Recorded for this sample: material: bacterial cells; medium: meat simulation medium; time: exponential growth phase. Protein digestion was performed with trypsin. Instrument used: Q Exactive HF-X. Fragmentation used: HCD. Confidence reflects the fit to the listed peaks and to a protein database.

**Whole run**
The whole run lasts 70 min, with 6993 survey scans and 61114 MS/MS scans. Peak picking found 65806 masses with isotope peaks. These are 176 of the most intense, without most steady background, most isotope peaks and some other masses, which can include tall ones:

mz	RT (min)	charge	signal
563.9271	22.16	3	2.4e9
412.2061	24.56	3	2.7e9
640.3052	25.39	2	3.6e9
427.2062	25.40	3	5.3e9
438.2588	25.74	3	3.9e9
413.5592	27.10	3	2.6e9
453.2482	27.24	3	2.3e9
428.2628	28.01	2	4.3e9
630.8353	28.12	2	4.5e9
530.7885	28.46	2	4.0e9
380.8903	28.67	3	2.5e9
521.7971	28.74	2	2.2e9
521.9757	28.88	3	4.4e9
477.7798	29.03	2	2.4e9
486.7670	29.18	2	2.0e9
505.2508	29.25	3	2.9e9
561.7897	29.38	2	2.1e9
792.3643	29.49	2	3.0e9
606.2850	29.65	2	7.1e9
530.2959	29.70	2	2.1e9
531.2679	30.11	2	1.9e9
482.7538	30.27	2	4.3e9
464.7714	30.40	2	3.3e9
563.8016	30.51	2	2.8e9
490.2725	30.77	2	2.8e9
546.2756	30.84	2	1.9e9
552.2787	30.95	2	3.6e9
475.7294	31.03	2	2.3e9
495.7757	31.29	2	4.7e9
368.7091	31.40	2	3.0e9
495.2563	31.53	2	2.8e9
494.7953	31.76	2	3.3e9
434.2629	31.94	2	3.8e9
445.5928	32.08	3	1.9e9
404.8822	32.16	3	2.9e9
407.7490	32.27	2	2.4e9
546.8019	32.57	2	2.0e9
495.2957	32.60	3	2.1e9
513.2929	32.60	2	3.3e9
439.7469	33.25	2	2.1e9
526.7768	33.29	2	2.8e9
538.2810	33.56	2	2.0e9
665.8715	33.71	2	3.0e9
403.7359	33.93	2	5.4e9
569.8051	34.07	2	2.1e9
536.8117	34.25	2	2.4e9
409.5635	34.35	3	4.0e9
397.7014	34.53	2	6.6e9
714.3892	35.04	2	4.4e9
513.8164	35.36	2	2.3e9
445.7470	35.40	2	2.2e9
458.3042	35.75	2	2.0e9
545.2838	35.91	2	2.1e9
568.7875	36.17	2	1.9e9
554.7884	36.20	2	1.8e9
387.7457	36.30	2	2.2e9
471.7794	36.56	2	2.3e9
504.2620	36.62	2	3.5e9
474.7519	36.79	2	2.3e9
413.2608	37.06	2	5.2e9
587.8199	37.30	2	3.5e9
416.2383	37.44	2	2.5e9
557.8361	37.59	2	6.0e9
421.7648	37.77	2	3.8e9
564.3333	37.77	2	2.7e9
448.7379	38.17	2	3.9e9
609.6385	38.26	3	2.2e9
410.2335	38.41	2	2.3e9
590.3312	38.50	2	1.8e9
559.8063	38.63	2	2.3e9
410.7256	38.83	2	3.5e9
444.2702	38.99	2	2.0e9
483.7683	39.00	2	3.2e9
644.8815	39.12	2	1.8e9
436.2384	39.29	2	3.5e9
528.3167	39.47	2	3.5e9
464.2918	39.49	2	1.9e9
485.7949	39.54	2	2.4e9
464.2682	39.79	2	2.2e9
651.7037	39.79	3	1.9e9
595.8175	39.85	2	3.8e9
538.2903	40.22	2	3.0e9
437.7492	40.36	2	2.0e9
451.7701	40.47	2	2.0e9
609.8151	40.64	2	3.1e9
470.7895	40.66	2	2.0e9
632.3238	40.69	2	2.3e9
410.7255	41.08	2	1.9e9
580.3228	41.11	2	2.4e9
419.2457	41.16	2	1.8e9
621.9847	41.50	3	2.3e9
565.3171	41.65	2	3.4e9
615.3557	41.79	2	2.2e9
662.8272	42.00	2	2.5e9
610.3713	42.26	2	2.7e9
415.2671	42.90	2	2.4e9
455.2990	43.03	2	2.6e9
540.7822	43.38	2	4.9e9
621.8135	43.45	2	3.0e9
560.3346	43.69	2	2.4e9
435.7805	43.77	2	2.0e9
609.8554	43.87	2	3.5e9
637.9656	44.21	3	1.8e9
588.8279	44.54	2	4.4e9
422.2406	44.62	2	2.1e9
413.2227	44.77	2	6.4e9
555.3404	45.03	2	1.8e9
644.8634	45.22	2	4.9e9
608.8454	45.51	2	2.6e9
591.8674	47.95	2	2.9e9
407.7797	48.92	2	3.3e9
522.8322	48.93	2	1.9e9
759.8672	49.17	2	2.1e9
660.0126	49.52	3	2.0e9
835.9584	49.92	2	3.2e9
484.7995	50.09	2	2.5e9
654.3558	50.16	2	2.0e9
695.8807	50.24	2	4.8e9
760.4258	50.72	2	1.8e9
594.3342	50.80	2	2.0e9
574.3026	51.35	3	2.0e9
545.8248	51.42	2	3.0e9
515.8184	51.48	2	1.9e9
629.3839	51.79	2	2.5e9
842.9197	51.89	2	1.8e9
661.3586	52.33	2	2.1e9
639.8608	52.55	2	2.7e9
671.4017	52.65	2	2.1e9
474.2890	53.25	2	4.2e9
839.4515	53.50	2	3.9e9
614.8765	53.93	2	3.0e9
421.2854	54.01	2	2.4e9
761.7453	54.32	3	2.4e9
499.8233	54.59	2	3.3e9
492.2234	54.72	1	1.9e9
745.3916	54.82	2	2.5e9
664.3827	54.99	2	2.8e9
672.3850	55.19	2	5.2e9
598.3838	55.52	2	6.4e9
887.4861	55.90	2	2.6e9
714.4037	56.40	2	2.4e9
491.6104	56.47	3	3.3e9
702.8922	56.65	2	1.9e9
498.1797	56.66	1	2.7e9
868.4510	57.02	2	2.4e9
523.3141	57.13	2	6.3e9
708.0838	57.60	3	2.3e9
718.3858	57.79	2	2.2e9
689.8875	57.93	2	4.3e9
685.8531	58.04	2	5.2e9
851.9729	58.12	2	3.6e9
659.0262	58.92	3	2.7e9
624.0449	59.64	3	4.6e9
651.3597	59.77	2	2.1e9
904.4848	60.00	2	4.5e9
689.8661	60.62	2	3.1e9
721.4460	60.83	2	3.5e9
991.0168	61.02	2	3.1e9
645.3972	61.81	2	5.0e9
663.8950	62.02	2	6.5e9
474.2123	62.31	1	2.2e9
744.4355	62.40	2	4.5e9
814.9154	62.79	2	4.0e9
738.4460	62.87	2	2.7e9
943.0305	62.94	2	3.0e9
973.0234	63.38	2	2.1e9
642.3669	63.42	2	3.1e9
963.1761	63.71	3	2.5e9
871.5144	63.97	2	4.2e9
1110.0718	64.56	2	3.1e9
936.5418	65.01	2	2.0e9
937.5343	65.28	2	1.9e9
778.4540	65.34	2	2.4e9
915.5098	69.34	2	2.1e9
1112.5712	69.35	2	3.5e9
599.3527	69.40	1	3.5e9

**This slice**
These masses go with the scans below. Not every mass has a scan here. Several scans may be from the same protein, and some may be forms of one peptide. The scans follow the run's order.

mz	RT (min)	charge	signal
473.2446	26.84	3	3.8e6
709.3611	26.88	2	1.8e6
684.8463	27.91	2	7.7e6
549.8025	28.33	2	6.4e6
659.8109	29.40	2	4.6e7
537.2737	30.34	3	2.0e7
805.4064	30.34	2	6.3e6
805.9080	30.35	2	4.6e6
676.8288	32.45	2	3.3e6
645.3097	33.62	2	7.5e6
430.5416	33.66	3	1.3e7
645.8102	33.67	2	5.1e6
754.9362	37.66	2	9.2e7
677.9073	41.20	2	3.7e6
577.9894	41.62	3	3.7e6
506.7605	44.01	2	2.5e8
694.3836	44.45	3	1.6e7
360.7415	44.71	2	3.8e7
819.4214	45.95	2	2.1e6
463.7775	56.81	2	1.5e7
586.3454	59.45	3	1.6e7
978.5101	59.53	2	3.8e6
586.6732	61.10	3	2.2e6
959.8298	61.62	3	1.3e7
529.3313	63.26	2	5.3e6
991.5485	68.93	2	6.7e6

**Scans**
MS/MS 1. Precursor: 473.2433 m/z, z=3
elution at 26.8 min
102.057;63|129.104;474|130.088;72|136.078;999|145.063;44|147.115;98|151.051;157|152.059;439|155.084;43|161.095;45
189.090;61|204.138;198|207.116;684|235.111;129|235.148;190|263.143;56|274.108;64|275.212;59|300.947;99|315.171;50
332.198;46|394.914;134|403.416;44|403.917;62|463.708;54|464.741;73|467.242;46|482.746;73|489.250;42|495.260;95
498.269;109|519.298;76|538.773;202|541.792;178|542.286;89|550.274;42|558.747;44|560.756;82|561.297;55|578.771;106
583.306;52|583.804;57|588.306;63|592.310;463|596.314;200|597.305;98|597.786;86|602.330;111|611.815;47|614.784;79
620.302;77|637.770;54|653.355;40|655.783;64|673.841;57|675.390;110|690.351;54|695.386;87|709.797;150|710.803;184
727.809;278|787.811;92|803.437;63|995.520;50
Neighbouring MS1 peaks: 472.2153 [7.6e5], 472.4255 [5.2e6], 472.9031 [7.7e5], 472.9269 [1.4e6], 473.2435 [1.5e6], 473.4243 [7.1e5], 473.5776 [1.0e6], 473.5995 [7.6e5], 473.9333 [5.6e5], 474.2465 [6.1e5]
What it could be:
#1 AYTSGDKVTYQGK (confidence 0.99)
Identified fragments:
- y1-18, 129.10
- y1-17, 130.09
- Y immonium, 136.08
- internal SG, 145.06
- y1, 147.12
- internal TS-28, 161.10
- internal TS, 189.09
- y2, 204.14
- a2, 207.12
- b2, 235.11
- y3-17, 315.17
- y3, 332.20
- precursor-18^3+, 467.24
- y4, 495.26
- y9^2+, 498.27
- y10^2+, 541.79
- y11-18^2+, 583.31
- y11-18^2+ M+1, 583.80
- y11^2+, 592.31
- y5, 596.31
- y12^2+, 673.84
- y6, 695.39
- y9, 995.52

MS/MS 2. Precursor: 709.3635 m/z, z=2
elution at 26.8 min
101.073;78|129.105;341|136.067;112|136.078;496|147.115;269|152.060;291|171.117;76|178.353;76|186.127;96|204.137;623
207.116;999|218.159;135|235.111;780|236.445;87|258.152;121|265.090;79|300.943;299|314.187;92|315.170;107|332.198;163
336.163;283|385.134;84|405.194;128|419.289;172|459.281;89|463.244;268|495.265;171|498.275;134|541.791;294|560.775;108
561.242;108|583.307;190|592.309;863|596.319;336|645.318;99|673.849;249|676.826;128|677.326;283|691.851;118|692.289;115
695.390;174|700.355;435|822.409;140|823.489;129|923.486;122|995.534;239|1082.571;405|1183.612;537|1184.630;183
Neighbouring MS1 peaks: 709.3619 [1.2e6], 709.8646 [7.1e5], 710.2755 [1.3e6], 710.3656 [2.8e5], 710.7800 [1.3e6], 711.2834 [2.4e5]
Same neutral mass as scan 1, in a different charge state and at about the same time. The peaks in common include that scan's y3, y4, y5, y6, y9, y10^2+, y11^2+ and y12^2+.
What it could be:
#1 AYTSGDKVTYQGK (confidence 0.99)
Identified fragments:
- Q immonium, 101.07
- y1-18, 129.11
- Y immonium, 136.08
- y1, 147.12
- y2-18, 186.13
- y2, 204.14
- a2, 207.12
- b2, 235.11
- y3-18, 314.19
- y3-17, 315.17
- y3, 332.20
- b3, 336.16
- y4, 495.27
- y10^2+, 541.79
- y11-18^2+, 583.31
- y11^2+, 592.31
- y5, 596.32
- y12^2+, 673.85
- y6, 695.39
- precursor-18^2+, 700.36
- b8, 822.41
- y9, 995.53
- y10, 1082.57
- y11, 1183.61

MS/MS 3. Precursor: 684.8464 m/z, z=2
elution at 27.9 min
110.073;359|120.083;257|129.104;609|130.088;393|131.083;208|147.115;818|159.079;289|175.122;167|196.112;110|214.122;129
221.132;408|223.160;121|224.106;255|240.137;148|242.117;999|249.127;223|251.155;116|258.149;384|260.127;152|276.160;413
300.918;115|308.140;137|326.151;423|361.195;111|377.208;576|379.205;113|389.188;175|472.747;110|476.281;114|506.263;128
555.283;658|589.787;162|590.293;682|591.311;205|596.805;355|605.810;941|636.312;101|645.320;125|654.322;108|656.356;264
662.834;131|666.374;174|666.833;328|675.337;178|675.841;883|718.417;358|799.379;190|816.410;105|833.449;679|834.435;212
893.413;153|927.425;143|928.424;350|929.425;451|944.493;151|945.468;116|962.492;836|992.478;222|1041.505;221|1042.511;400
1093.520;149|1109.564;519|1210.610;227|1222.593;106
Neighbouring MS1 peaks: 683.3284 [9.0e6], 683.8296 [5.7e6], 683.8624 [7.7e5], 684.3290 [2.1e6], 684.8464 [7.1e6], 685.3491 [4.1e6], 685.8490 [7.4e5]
What it could be:
#1 GTTFEDKNVTEK (confidence 0.99)
Identified fragments:
- F immonium, 120.08
- y1-18, 129.10
- y1-17, 130.09
- a2, 131.08
- y1, 147.12
- b2, 159.08
- internal NV, 214.12
- internal TF-28, 221.13
- b3-18, 242.12
- internal TF, 249.13
- y2-18, 258.15
- b3, 260.13
- y2, 276.16
- y3, 377.21
- b4-18, 389.19
- y8-18^2+, 472.75
- y4, 476.28
- y9^2+, 555.28
- y10-18^2+, 596.81
- y10^2+, 605.81
- precursor-18^2+, 675.84
- y6, 718.42
- y7, 833.45
- b8, 893.41
- y8-17, 945.47
- y8, 962.49
- b9, 992.48
- b10, 1093.52
- y9, 1109.56
- y10, 1210.61

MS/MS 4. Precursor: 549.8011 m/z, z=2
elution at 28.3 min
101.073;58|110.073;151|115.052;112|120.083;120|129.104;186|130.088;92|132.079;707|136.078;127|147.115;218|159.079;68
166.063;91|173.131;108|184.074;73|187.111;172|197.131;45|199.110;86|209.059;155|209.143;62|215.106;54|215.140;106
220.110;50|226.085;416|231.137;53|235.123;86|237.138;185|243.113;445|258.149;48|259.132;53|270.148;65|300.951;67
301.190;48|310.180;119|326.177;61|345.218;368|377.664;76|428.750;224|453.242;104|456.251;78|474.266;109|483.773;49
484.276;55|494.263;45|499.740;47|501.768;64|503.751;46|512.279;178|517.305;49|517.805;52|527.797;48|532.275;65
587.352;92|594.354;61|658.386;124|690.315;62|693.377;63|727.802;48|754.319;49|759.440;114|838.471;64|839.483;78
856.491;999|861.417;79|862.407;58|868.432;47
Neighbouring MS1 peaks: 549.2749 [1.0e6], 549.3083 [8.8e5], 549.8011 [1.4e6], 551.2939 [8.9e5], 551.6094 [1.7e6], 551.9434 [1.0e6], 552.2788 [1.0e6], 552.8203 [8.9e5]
What it could be:
#1 NQPTAIEPTK (confidence 0.99)
Identified fragments:
- Q immonium, 101.07
- y1-18, 129.10
- y1-17, 130.09
- y1, 147.12
- internal PT, 199.11
- b2-17, 226.09
- y2-17, 231.14
- b2, 243.11
- internal PTA, 270.15
- y3, 345.22
- y8^2+, 428.75
- y4-18, 456.25
- y4, 474.27
- y9-18^2+, 483.77
- y9-18^2+ M+1, 484.28
- internal PTAIE, 512.28
- y5, 587.35
- y6, 658.39
- y7, 759.44
- y8-18, 838.47
- y8, 856.49

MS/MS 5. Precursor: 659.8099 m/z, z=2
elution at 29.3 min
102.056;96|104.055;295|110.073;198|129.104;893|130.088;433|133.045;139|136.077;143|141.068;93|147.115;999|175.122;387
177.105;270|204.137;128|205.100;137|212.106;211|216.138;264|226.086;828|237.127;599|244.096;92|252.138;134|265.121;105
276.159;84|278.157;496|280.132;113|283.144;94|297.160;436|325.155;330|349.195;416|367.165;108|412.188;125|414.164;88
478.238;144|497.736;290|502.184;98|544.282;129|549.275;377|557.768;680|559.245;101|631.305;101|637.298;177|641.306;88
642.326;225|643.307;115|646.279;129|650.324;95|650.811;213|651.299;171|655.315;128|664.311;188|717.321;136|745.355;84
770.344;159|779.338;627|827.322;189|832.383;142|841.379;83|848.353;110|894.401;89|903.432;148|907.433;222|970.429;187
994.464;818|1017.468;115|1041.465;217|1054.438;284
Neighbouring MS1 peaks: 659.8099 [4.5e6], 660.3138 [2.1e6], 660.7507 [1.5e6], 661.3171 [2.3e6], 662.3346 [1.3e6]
What it could be:
#1 GFPNASNSPQDGK (confidence 0.90)
Identified fragments:
- y1-18, 129.10
- y1-17, 130.09
- y1, 147.12
- a2, 177.11
- y2, 204.14
- b2, 205.10
- internal PNA, 283.14
- y5, 544.28
- y11^2+, 557.77
- y6, 631.31
- precursor-18^2+, 650.81
- precursor-17^2+, 651.30
- y7, 745.36
- y8, 832.38
- y9, 903.43
- y10, 1017.47

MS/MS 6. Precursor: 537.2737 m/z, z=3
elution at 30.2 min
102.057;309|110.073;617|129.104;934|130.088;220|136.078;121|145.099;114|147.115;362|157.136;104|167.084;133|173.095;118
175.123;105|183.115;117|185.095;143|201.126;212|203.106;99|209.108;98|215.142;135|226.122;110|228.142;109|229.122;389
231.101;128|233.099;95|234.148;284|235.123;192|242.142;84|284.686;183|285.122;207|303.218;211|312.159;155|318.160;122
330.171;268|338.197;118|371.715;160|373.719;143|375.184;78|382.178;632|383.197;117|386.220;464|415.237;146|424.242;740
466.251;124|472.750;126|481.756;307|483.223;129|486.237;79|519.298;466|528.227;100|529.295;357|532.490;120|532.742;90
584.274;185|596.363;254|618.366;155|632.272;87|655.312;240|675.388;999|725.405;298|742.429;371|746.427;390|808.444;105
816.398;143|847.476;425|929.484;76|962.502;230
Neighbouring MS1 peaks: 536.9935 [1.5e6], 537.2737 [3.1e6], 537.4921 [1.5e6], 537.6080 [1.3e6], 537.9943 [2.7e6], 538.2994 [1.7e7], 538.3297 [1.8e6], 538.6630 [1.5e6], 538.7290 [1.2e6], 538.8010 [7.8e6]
What it could be:
#1 TRQPLETEATTPHE (confidence 0.99)
Identified fragments:
- E immonium, 102.06
- H immonium, 110.07
- b3-17^2+, 185.10
- b4^2+, 242.14
- y2, 285.12
- y3, 382.18
- b3, 386.22
- b4-17, 466.25
- y4, 483.22
- y5, 584.27
- b5, 596.36
- y6, 655.31
- b6, 725.41
- b7-18, 808.44

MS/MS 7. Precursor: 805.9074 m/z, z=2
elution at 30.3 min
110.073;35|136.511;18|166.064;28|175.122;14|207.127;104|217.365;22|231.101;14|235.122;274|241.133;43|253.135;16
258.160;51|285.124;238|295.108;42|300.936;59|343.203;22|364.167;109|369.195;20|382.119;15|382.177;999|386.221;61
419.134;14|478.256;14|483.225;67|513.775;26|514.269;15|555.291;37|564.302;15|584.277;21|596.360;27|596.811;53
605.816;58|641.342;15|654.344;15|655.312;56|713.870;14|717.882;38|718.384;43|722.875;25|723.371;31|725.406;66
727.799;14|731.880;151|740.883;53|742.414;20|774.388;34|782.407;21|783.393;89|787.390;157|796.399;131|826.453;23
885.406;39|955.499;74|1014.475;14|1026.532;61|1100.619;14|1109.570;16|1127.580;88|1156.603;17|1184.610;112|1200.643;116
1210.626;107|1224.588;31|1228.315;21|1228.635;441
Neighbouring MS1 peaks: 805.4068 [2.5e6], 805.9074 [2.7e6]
What it could be:
#1 TRQPLETEATTPHE picked at isotope +1 (confidence 0.99)
Identified fragments:
- H immonium, 110.07
- internal PH-28, 207.13
- internal ET, 231.10
- internal PH, 235.12
- b2-17, 241.13
- b2, 258.16
- y2, 285.12
- y3-18, 364.17
- b3-17, 369.20
- y3, 382.18
- b3, 386.22
- b8^2+, 478.26
- y4, 483.23
- b9^2+, 513.78
- b10-18^2+, 555.29
- b10^2+, 564.30
- y5, 584.28
- b5, 596.36
- b11-18^2+, 605.82
- b12-18^2+, 654.34
- y6, 655.31
- b13-18^2+, 722.88
- b13-17^2+, 723.37
- b6, 725.41
- b13^2+, 731.88
- precursor-18^2+, 796.40
- b7, 826.45
- y8, 885.41
- b8, 955.50
- b9, 1026.53
- b10-18, 1109.57
- b10, 1127.58
- a11, 1200.64
- b11-18, 1210.63
- y11, 1224.59
- b11, 1228.64

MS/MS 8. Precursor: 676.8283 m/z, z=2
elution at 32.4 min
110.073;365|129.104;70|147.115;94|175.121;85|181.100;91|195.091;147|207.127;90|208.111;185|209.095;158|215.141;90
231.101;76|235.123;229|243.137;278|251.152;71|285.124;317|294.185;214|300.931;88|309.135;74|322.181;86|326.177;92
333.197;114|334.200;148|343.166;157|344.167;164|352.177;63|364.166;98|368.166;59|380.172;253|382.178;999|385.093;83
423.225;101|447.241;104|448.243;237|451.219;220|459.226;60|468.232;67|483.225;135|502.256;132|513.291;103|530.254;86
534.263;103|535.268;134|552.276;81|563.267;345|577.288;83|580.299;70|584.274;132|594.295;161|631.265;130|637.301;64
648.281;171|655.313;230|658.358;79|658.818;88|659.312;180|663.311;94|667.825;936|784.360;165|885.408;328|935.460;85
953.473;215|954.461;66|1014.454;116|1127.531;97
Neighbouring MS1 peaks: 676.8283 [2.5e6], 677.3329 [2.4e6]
Compared with scan 6, the neutral mass is about 257.16 Da lighter. Shared peaks include that scan's y2, y3, y4, y5 and y6.
What it could be:
#1 QPLETEATTPHE (confidence 0.99)
Identified fragments:
- H immonium, 110.07
- internal PH-28, 207.13
- b2-18, 208.11
- b2-17, 209.10
- internal LE-28, 215.14
- internal ET, 231.10
- internal PH, 235.12
- internal LE, 243.14
- y2, 285.12
- b3-17, 322.18
- y3-18, 364.17
- y3, 382.18
- b4-17, 451.22
- y4, 483.23
- b5-17, 552.28
- y5, 584.27
- b11-18^2+, 594.30
- y6-18, 637.30
- y6, 655.31
- precursor-18^2+, 667.83
- y7, 784.36
- y8, 885.41
- b9-18, 953.47
- b9-17, 954.46
- y9, 1014.45
- y10, 1127.53

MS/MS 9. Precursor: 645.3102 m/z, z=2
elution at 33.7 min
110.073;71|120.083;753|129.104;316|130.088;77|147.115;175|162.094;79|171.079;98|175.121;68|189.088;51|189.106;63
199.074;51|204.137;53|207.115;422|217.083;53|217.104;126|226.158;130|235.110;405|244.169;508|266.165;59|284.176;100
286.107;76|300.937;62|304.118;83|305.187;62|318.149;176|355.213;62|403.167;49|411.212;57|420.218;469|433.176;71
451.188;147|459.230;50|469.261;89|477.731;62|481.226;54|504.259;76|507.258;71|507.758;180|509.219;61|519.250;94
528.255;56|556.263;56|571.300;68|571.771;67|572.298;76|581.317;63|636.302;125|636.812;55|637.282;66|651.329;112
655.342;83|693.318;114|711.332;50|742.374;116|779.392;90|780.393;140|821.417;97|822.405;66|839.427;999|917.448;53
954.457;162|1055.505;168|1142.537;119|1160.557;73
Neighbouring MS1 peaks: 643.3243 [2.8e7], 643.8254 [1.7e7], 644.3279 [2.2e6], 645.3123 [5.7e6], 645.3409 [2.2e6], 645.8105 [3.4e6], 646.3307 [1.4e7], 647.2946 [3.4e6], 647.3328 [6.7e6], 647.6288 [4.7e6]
What it could be:
#1 FSTDPSWNAHK (confidence 0.99)
Identified fragments:
- H immonium, 110.07
- F immonium, 120.08
- y1-18, 129.10
- y1-17, 130.09
- y1, 147.12
- internal ST-18, 171.08
- internal ST, 189.09
- internal TD-18, 199.07
- a2, 207.12
- internal TD, 217.08
- b2, 235.11
- y2-18, 266.17
- y2, 284.18
- internal STD-18, 286.11
- internal STD, 304.12
- b3-18, 318.15
- y3, 355.21
- y7-18^2+, 411.21
- y7^2+, 420.22
- b4-18, 433.18
- b4, 451.19
- y4, 469.26
- y8^2+, 477.73
- y9-18^2+, 519.25
- y9^2+, 528.26
- y10^2+, 571.77
- precursor-18^2+, 636.30
- y5, 655.34
- internal PSWNAH, 693.32
- y6, 742.37
- y7-18, 821.42
- y7-17, 822.41
- y7, 839.43
- y8, 954.46
- y9, 1055.51
- y10, 1142.54

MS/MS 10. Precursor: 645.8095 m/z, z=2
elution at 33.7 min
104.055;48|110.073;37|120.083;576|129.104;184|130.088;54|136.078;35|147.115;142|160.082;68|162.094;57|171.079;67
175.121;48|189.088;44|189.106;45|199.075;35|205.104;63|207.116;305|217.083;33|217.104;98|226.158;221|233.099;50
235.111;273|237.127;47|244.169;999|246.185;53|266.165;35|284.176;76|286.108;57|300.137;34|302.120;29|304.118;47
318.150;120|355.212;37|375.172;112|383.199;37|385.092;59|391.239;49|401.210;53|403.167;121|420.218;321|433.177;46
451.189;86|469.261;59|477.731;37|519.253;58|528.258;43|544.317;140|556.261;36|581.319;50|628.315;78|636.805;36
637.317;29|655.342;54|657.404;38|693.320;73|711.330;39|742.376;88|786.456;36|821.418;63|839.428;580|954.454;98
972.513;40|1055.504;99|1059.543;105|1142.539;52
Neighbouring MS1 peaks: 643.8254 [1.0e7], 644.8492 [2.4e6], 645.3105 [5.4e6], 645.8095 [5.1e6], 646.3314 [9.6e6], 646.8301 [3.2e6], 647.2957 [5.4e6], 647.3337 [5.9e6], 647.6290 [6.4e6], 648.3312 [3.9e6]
What it could be:
#1 FSTDPSWNAHK picked at isotope +1 (confidence 0.99)
Identified fragments:
- H immonium, 110.07
- F immonium, 120.08
- y1-18, 129.10
- y1-17, 130.09
- y1, 147.12
- internal ST-18, 171.08
- internal ST, 189.09
- internal TD-18, 199.08
- a2, 207.12
- internal TD, 217.08
- b2, 235.11
- y2-18, 266.17
- y2, 284.18
- internal STD-18, 286.11
- internal STD, 304.12
- b3-18, 318.15
- y3, 355.21
- y7^2+, 420.22
- b4-18, 433.18
- b4, 451.19
- y4, 469.26
- y8^2+, 477.73
- y9-18^2+, 519.25
- y9^2+, 528.26
- internal PSWNA, 556.26
- y5, 655.34
- internal PSWNAH, 693.32
- y6, 742.38
- y7-18, 821.42
- y7, 839.43
- y8, 954.45
- y9, 1055.50
- y10, 1142.54

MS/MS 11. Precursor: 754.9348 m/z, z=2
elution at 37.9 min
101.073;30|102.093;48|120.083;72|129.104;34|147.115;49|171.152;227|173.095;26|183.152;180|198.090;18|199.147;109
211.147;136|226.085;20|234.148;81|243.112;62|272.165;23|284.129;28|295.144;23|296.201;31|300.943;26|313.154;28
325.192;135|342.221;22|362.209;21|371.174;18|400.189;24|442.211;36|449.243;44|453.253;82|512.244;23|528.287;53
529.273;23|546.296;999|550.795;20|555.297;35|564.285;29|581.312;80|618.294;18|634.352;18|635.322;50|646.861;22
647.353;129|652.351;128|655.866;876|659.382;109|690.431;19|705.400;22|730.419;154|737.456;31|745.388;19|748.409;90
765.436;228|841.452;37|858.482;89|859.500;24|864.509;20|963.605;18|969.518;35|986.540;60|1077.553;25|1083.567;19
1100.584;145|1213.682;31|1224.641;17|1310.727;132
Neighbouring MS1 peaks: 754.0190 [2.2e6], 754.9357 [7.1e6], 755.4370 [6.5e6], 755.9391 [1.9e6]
What it could be:
#1 VVPLNQQAIPSQSK (confidence 0.99)
Identified fragments:
- Q immonium, 101.07
- y1-18, 129.10
- y1, 147.12
- a2, 171.15
- internal PL-28, 183.15
- b2, 199.15
- internal PL, 211.15
- y2, 234.15
- internal NQ, 243.11
- internal PSQ-18, 295.14
- b3, 296.20
- internal PSQ, 313.15
- internal PLN, 325.19
- y3, 362.21
- internal NQQ, 371.17
- internal PSQS, 400.19
- internal NQQA, 442.21
- y4, 449.24
- internal PLNQ, 453.25
- y5-18, 528.29
- y5-17, 529.27
- y5, 546.30
- y10^2+, 550.80
- internal PLNQQ, 581.31
- y12-18^2+, 646.86
- y12-17^2+, 647.35
- internal PLNQQA, 652.35
- y12^2+, 655.87
- y6, 659.38
- y13^2+, 705.40
- y7, 730.42
- y8-17, 841.45
- y8, 858.48
- y9-17, 969.52
- y9, 986.54
- y10-17, 1083.57
- y10, 1100.58
- y12, 1310.73

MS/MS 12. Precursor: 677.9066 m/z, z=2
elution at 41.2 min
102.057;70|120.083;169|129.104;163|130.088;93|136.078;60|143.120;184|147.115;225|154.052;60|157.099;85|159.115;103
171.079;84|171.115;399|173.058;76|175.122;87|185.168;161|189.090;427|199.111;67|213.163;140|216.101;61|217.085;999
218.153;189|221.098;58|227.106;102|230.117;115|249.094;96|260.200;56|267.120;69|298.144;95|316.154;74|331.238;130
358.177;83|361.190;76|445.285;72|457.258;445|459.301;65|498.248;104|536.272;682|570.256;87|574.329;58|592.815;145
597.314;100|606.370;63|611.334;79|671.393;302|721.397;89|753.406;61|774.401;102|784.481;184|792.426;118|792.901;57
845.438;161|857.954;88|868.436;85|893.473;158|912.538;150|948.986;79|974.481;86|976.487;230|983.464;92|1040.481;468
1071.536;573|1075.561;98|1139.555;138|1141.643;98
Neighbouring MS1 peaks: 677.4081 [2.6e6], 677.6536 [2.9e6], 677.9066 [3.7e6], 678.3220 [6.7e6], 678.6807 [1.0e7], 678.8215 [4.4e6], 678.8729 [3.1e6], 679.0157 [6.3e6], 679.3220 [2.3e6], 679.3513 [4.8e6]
What it could be:
#1 IVTQQITIPANR picked at isotope +1 (confidence 0.99)
Identified fragments:
- y1, 175.12
- a2, 185.17
- b2, 213.16
- y4, 457.26
- y6, 671.39
- y7, 784.48
- y8, 912.54
- y10, 1141.64

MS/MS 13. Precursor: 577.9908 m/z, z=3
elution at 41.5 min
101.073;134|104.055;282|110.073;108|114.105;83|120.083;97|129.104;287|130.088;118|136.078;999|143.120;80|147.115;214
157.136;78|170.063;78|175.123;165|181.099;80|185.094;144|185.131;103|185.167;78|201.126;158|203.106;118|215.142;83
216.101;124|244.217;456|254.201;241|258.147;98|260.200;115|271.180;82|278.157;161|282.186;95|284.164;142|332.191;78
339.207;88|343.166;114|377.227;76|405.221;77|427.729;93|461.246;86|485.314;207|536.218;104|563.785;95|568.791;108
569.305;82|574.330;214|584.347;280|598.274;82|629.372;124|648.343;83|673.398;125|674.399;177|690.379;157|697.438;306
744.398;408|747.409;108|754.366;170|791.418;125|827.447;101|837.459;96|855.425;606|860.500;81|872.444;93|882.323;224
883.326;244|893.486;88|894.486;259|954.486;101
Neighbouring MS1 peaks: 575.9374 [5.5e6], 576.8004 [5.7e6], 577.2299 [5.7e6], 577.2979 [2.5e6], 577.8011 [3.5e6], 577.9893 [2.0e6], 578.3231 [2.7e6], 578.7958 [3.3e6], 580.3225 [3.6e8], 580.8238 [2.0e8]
What it could be: unknown

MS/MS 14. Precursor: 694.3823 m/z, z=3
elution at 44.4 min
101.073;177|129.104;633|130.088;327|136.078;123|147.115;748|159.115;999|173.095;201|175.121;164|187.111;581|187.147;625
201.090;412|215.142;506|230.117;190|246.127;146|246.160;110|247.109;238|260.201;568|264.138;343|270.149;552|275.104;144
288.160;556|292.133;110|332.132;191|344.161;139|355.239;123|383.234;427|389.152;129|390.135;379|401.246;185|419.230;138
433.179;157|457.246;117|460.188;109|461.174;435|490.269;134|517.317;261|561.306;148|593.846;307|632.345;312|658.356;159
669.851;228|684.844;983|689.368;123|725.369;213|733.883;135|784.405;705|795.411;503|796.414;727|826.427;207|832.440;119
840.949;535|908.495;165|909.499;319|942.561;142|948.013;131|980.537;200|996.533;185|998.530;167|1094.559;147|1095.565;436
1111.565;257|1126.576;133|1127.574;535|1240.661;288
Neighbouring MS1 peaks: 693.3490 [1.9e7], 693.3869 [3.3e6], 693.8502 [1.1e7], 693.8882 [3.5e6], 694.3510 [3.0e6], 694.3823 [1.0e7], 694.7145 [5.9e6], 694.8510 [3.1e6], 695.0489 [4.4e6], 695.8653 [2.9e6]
What it could be:
#1 SVTIITQNIDGLHQAAGSQK (confidence 0.99)
Identified fragments:
- Q immonium, 101.07
- y1-18, 129.10
- y1-17, 130.09
- y1, 147.12
- a2, 159.12
- y3-17^2+, 173.10
- b2, 187.11
- internal TI-28, 187.15
- internal TI, 215.14
- internal TQ, 230.12
- b3-18, 270.15
- b3, 288.16
- internal TQN, 344.16
- b4-18, 383.23
- b4, 401.25
- y4, 419.23
- internal ITQN, 457.25
- y5, 490.27
- y6, 561.31
- y18^3+, 632.35
- y13^2+, 669.85
- y7, 689.37
- y14-17^2+, 725.37
- y14^2+, 733.88
- y15^2+, 784.41
- y8, 826.43
- y16-17^2+, 832.44
- y16^2+, 840.95
- y18^2+, 948.01
- y10, 996.53
- y11, 1111.57

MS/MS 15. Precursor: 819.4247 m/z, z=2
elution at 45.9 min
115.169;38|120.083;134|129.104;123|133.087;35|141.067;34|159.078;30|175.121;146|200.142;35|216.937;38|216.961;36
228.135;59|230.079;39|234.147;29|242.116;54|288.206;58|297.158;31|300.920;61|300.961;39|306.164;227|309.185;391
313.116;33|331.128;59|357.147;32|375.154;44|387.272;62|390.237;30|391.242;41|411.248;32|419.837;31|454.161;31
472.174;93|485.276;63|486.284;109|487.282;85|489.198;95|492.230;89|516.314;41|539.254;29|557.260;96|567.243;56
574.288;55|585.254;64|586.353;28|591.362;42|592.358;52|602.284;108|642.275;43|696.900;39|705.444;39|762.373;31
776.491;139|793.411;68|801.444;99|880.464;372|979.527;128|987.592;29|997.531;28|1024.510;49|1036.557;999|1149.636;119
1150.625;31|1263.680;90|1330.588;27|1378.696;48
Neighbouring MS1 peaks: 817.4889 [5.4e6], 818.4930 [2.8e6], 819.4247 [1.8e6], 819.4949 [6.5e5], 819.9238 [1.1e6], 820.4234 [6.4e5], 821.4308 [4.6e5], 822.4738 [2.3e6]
What it could be:
#1 ASTDNIGVSNYEVLR (confidence 0.99)
Identified fragments:
- b2-18, 141.07
- b2, 159.08
- y1, 175.12
- internal NI-28, 200.14
- internal NI, 228.14
- internal DN, 230.08
- b3-18, 242.12
- y2, 288.21
- internal TDN-18, 313.12
- internal TDN, 331.13
- b4-18, 357.15
- b4, 375.15
- y3, 387.27
- b5-17, 472.17
- b5, 489.20
- y4, 516.31
- a6, 574.29
- b6-17, 585.25
- b6, 602.28
- b7-17, 642.28
- y7, 880.46
- y8, 979.53
- y9, 1036.56
- y10, 1149.64
- y11, 1263.68
- y12, 1378.70

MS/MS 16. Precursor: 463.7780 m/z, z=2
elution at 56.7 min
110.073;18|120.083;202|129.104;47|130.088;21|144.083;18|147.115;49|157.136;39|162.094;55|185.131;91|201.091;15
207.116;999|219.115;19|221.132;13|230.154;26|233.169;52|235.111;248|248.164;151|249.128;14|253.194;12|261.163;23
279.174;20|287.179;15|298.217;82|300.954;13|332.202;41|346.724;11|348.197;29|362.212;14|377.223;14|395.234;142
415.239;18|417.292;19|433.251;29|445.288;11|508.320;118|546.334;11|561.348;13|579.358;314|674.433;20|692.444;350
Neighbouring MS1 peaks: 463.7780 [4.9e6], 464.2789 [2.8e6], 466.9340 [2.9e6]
What it could be:
#1 SFIALFTK (confidence 0.99)
Identified fragments:
- F immonium, 120.08
- y1-18, 129.10
- y1-17, 130.09
- y1, 147.12
- internal IA-28, 157.14
- internal IA, 185.13
- a2, 207.12
- internal FT-28, 221.13
- y2-18, 230.15
- internal FI-28, 233.17
- b2, 235.11
- y2, 248.16
- internal FT, 249.13
- internal FI, 261.16
- internal IAL, 298.22
- internal FIA, 332.20
- y6^2+, 346.72
- b3, 348.20
- internal LFT, 362.21
- y3-18, 377.22
- y3, 395.23
- internal ALFT, 433.25
- internal FIAL, 445.29
- y4, 508.32
- y5-18, 561.35
- y5, 579.36
- y6-18, 674.43
- y6, 692.44

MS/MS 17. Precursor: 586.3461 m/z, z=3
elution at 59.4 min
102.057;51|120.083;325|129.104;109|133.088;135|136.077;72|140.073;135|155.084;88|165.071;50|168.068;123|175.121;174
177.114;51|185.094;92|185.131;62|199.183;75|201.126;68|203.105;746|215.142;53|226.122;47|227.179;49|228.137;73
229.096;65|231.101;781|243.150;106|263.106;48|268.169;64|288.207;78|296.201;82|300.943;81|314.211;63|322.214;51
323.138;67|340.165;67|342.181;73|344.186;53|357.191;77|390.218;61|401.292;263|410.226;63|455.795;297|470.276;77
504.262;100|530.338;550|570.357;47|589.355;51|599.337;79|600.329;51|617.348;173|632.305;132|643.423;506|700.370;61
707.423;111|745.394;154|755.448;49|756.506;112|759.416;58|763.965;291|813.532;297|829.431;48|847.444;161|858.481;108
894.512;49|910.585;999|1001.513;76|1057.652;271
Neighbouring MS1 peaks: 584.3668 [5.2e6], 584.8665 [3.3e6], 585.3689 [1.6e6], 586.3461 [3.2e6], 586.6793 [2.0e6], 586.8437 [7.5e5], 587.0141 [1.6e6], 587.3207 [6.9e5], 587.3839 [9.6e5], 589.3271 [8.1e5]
What it could be:
#1 TELNNKFPGLLELIR (confidence 0.99)
Identified fragments:
- E immonium, 102.06
- F immonium, 120.08
- internal PG, 155.08
- y1, 175.12
- internal LL-28, 199.18
- a2, 203.11
- internal LL, 227.18
- internal LN, 228.14
- internal NN, 229.10
- b2, 231.10
- internal NK, 243.15
- internal PGL, 268.17
- y2, 288.21
- y5^2+, 322.21
- internal LNN, 342.18
- b3, 344.19
- internal NNK, 357.19
- internal NKF, 390.22
- y3, 401.29
- y8^2+, 455.80
- internal LNNK, 470.28
- internal NNKF, 504.26
- y4, 530.34
- y5, 643.42
- b6, 700.37
- y12^2+, 707.42
- y13-17^2+, 755.45
- y6, 756.51
- y13^2+, 763.97
- y7, 813.53
- b7-18, 829.43
- b7, 847.44
- y8, 910.59
- b9, 1001.51
- y9, 1057.65

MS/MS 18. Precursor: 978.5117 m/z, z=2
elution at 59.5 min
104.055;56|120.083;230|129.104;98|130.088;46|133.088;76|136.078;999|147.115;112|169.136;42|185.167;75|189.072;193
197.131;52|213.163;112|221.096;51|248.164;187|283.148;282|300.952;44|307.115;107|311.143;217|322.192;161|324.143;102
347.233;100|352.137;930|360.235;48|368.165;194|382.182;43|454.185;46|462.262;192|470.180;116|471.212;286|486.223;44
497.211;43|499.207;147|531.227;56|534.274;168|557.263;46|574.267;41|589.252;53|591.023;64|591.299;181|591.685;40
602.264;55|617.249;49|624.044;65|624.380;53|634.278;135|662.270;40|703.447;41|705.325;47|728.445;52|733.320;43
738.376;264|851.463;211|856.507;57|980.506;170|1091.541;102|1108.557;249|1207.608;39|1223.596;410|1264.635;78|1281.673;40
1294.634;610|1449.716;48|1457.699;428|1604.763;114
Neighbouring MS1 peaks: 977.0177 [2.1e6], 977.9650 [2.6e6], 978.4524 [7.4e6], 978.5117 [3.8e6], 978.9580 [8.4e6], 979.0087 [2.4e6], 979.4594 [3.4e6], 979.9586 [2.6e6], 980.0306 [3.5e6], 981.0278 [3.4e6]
What it could be:
#1 IVFFGGAGVSTESGIPDFR (confidence 0.85)
Identified fragments:
- F immonium, 120.08
- a2, 185.17
- b2, 213.16
- y2, 322.19
- b3, 360.24
- y4, 534.27
- y11, 1207.61
- y12, 1264.64
- y15, 1449.72
Probable second peptide in the scan: MGYFYADQELFEDVTK, 2+, precursor 978.45. Ions: y1 147.12, b2 189.07, y2 248.16, y3 347.23, b3 352.14, y4 462.26, b4 499.21, b5 662.27, y6 738.38, y7 851.46, y8 980.51, y10 1223.60, y11 1294.63, y12 1457.70, y13 1604.76

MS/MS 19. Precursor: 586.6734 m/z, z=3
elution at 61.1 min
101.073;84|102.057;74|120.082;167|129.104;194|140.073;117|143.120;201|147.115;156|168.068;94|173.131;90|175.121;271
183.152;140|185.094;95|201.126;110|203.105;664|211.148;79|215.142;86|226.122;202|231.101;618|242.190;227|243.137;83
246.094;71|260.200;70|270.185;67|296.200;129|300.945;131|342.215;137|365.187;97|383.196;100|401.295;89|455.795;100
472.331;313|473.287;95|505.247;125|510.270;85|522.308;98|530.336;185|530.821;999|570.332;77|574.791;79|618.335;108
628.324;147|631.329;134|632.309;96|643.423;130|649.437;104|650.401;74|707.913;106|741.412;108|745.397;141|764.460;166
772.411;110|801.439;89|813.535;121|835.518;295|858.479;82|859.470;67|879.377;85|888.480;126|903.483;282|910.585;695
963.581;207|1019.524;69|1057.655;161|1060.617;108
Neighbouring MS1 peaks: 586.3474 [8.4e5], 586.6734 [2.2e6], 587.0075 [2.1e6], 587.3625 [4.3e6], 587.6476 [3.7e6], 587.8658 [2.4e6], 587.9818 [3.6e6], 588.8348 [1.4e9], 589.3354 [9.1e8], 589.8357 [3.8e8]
Relative to scan 17, this peptide measures about 0.98 Da heavier. The peaks in common include scan 17's y1, y3, y4, y5, y7, y8, y8^2+ and y9. Moved by the same mass, divided by the ion's charge: scan 17's y12^2+ to 707.91, y13^2+ to 764.46.
What it could be:
#1 TELN[+0.9840]NKFPGLLELIR (confidence 0.85)
#2 TELNN[+0.9840]KFPGLLELIR (confidence 0.05)
Identified fragments for the leading candidate:
- E immonium, 102.06
- F immonium, 120.08
- y1, 175.12
- a2, 203.11
- b2, 231.10
- y3, 401.30
- y8^2+, 455.80
- internal N[+0.9840]NKF, 505.25
- y4, 530.34
- y5, 643.42
- y11^2+, 650.40
- y12^2+, 707.91
- y13^2+, 764.46
- y7, 813.54
- y8, 910.59
- y9, 1057.66

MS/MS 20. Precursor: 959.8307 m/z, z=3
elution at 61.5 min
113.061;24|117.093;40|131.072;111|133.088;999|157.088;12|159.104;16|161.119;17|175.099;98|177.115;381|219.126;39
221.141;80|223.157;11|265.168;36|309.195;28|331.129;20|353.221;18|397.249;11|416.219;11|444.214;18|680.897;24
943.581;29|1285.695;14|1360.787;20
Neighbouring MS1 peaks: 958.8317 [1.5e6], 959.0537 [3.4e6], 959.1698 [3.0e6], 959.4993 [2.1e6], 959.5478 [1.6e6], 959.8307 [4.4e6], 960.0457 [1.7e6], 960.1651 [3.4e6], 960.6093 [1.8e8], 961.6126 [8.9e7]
What it could be:
#1 SADGLFNQELNTTVTPEEIVSHSFLK picked at isotope +1 (confidence 0.55)
Identified fragments:
- b4, 331.13
- b5, 444.21
- y11, 1285.70

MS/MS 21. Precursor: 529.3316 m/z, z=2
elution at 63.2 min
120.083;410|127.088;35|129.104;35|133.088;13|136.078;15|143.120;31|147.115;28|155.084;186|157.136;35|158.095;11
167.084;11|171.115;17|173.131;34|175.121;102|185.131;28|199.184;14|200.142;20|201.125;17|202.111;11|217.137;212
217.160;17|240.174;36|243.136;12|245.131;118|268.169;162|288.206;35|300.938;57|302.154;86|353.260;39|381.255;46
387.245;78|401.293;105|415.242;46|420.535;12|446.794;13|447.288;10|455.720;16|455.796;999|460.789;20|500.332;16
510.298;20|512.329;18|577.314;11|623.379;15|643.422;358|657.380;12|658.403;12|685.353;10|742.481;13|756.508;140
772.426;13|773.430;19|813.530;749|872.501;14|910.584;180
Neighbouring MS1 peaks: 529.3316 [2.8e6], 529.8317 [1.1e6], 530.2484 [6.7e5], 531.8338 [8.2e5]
Relative to scan 17, this peptide measures about 699.37 Da lighter. Shared peaks include that scan's y1, y2, y3, y5, y6, y7, y8 and y8^2+. Shifted by that mass: that scan's b9 to 302.15 (b3 here).
What it could be:
#1 FPGLLELIR (confidence 0.99)
Identified fragments:
- F immonium, 120.08
- internal PG-28, 127.09
- internal GL-28, 143.12
- internal PG, 155.08
- y1-17, 158.10
- internal GL, 171.12
- y1, 175.12
- a2, 217.14
- internal LE, 243.14
- b2, 245.13
- internal PGL, 268.17
- y2, 288.21
- b3, 302.15
- internal PGLL, 381.26
- a4, 387.25
- y3, 401.29
- b4, 415.24
- y8-18^2+, 446.79
- y8^2+, 455.80
- internal PGLLE, 510.30
- y4-18, 512.33
- y5, 643.42
- y6, 756.51
- y7, 813.53
- y8, 910.58

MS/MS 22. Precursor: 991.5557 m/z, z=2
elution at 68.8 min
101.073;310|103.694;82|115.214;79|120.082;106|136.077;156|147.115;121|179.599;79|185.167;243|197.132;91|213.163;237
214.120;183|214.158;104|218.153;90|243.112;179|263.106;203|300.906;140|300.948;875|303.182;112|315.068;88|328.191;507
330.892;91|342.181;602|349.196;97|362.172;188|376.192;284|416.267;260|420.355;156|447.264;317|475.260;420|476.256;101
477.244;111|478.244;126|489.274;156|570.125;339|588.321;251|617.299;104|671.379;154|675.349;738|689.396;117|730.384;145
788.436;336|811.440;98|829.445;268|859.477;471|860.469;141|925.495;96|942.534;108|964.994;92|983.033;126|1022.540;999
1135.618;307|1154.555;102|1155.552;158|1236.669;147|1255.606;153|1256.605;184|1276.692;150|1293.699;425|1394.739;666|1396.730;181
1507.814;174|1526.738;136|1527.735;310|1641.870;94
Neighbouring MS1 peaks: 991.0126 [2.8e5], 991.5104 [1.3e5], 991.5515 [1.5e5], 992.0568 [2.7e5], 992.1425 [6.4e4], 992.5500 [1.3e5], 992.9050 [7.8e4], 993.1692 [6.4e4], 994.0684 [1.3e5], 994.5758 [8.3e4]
What it could be:
#1 IVDFLTGTIYAISGDIQR (confidence 0.90)
Identified fragments:
- Q immonium, 101.07
- F immonium, 120.08
- Y immonium, 136.08
- a2, 185.17
- b2, 213.16
- internal DF, 263.11
- y2, 303.18
- b3, 328.19
- internal DFL, 376.19
- y3, 416.27
- a4, 447.26
- b4, 475.26
- internal DFLT, 477.24
- y5, 588.32
- b6-18, 671.38
- y6, 675.35
- b6, 689.40
- y7, 788.44
- b8-18, 829.45
- y8, 859.48
- b9-18, 942.53
- precursor-17^2+, 983.03
- y9, 1022.54
- y10, 1135.62
- y11, 1236.67
- y12, 1293.70
- y13, 1394.74
- y14, 1507.81

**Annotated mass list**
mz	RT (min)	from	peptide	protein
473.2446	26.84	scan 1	AYTSGDKVTYQGK	Chitin-binding protein (A0A7Z8CZB5)
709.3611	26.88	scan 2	AYTSGDKVTYQGK	Chitin-binding protein (A0A7Z8CZB5)
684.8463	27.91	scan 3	GTTFEDKNVTEK	Chitin-binding protein (A0A7Z8CZB5)
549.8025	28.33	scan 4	NQPTAIEPTK	Transcriptional regulator (A0A2R8A2G3)
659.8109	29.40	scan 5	GFPNASNSPQDGK	Chitin-binding protein (A0A7Z8CZB5)
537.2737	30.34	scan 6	TRQPLETEATTPHE	Branched-chain amino acid ABC transporter (A0A2R8A3S2)
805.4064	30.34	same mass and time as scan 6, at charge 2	TRQPLETEATTPHE	Branched-chain amino acid ABC transporter (A0A2R8A3S2)
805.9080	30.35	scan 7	TRQPLETEATTPHE picked at isotope +1	Branched-chain amino acid ABC transporter (A0A2R8A3S2)
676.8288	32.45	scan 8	QPLETEATTPHE	Branched-chain amino acid ABC transporter (A0A2R8A3S2)
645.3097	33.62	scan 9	FSTDPSWNAHK	Branched-chain amino acid ABC transporter (A0A2R8A3S2)
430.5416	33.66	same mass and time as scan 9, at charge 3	FSTDPSWNAHK	Branched-chain amino acid ABC transporter (A0A2R8A3S2)
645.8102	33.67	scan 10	FSTDPSWNAHK picked at isotope +1	Branched-chain amino acid ABC transporter (A0A2R8A3S2)
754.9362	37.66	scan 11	VVPLNQQAIPSQSK	sepF
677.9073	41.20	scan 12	IVTQQITIPANR picked at isotope +1	Chitin-binding protein (A0A7Z8CZB5)
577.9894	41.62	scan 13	unlabelled	-
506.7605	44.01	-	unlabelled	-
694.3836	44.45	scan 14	SVTIITQNIDGLHQAAGSQK	protein acetyllysine N-acetyltransferase (A0A7Z8CWY5)
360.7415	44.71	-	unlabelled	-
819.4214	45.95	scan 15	ASTDNIGVSNYEVLR	Chitin-binding protein (A0A7Z8CZB5)
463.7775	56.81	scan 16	SFIALFTK	Branched-chain amino acid ABC transporter (A0A2R8A3S2)
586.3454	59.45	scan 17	TELNNKFPGLLELIR	Transcriptional regulator (A0A2R8A2G3)
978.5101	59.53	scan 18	IVFFGGAGVSTESGIPDFR	protein acetyllysine N-acetyltransferase (A0A7Z8CWY5)
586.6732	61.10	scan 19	TELN[+0.9840]NKFPGLLELIR	Transcriptional regulator (A0A2R8A2G3)
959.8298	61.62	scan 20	SADGLFNQELNTTVTPEEIVSHSFLK picked at isotope +1 (uncertain)	protein acetyllysine N-acetyltransferase (A0A7Z8CWY5), if the peptide is right
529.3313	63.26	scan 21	FPGLLELIR	Transcriptional regulator (A0A2R8A2G3)
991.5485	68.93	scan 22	IVDFLTGTIYAISGDIQR	sepF

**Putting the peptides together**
- Scans 1, 2, 3, 5, 12 and 15: 5 peptides of Chitin-binding protein (CKN69_05250, A0A7Z8CZB5). These scans cover residues 66-78, 158-169, 230-244, 254-265 and 451-463 of its 486 residues.
- Scans 4, 17, 19 and 21: 3 peptides of Transcriptional regulator (CKN69_05860, A0A2R8A2G3). These scans cover residues 3-12 and 84-98 of its 105 residues.
- Scans 6, 7, 8, 9, 10 and 16: 4 peptides of Branched-chain amino acid ABC transporter (CKN69_04710, A0A2R8A3S2). These scans cover residues 101-108, 122-132 and 243-256 of its 256 residues.
- Scans 11 and 22: 2 peptides of Cell division protein SepF (sepF, A0AAW8RAY9). These scans cover residues 66-79 and 119-136 of its 165 residues.
- Scans 14 and 18: 2 peptides of protein acetyllysine N-acetyltransferase (CKN69_09580, A0A7Z8CWY5). These scans cover residues 29-47 and 110-129 of its 254 residues. Scan 20 may belong here too.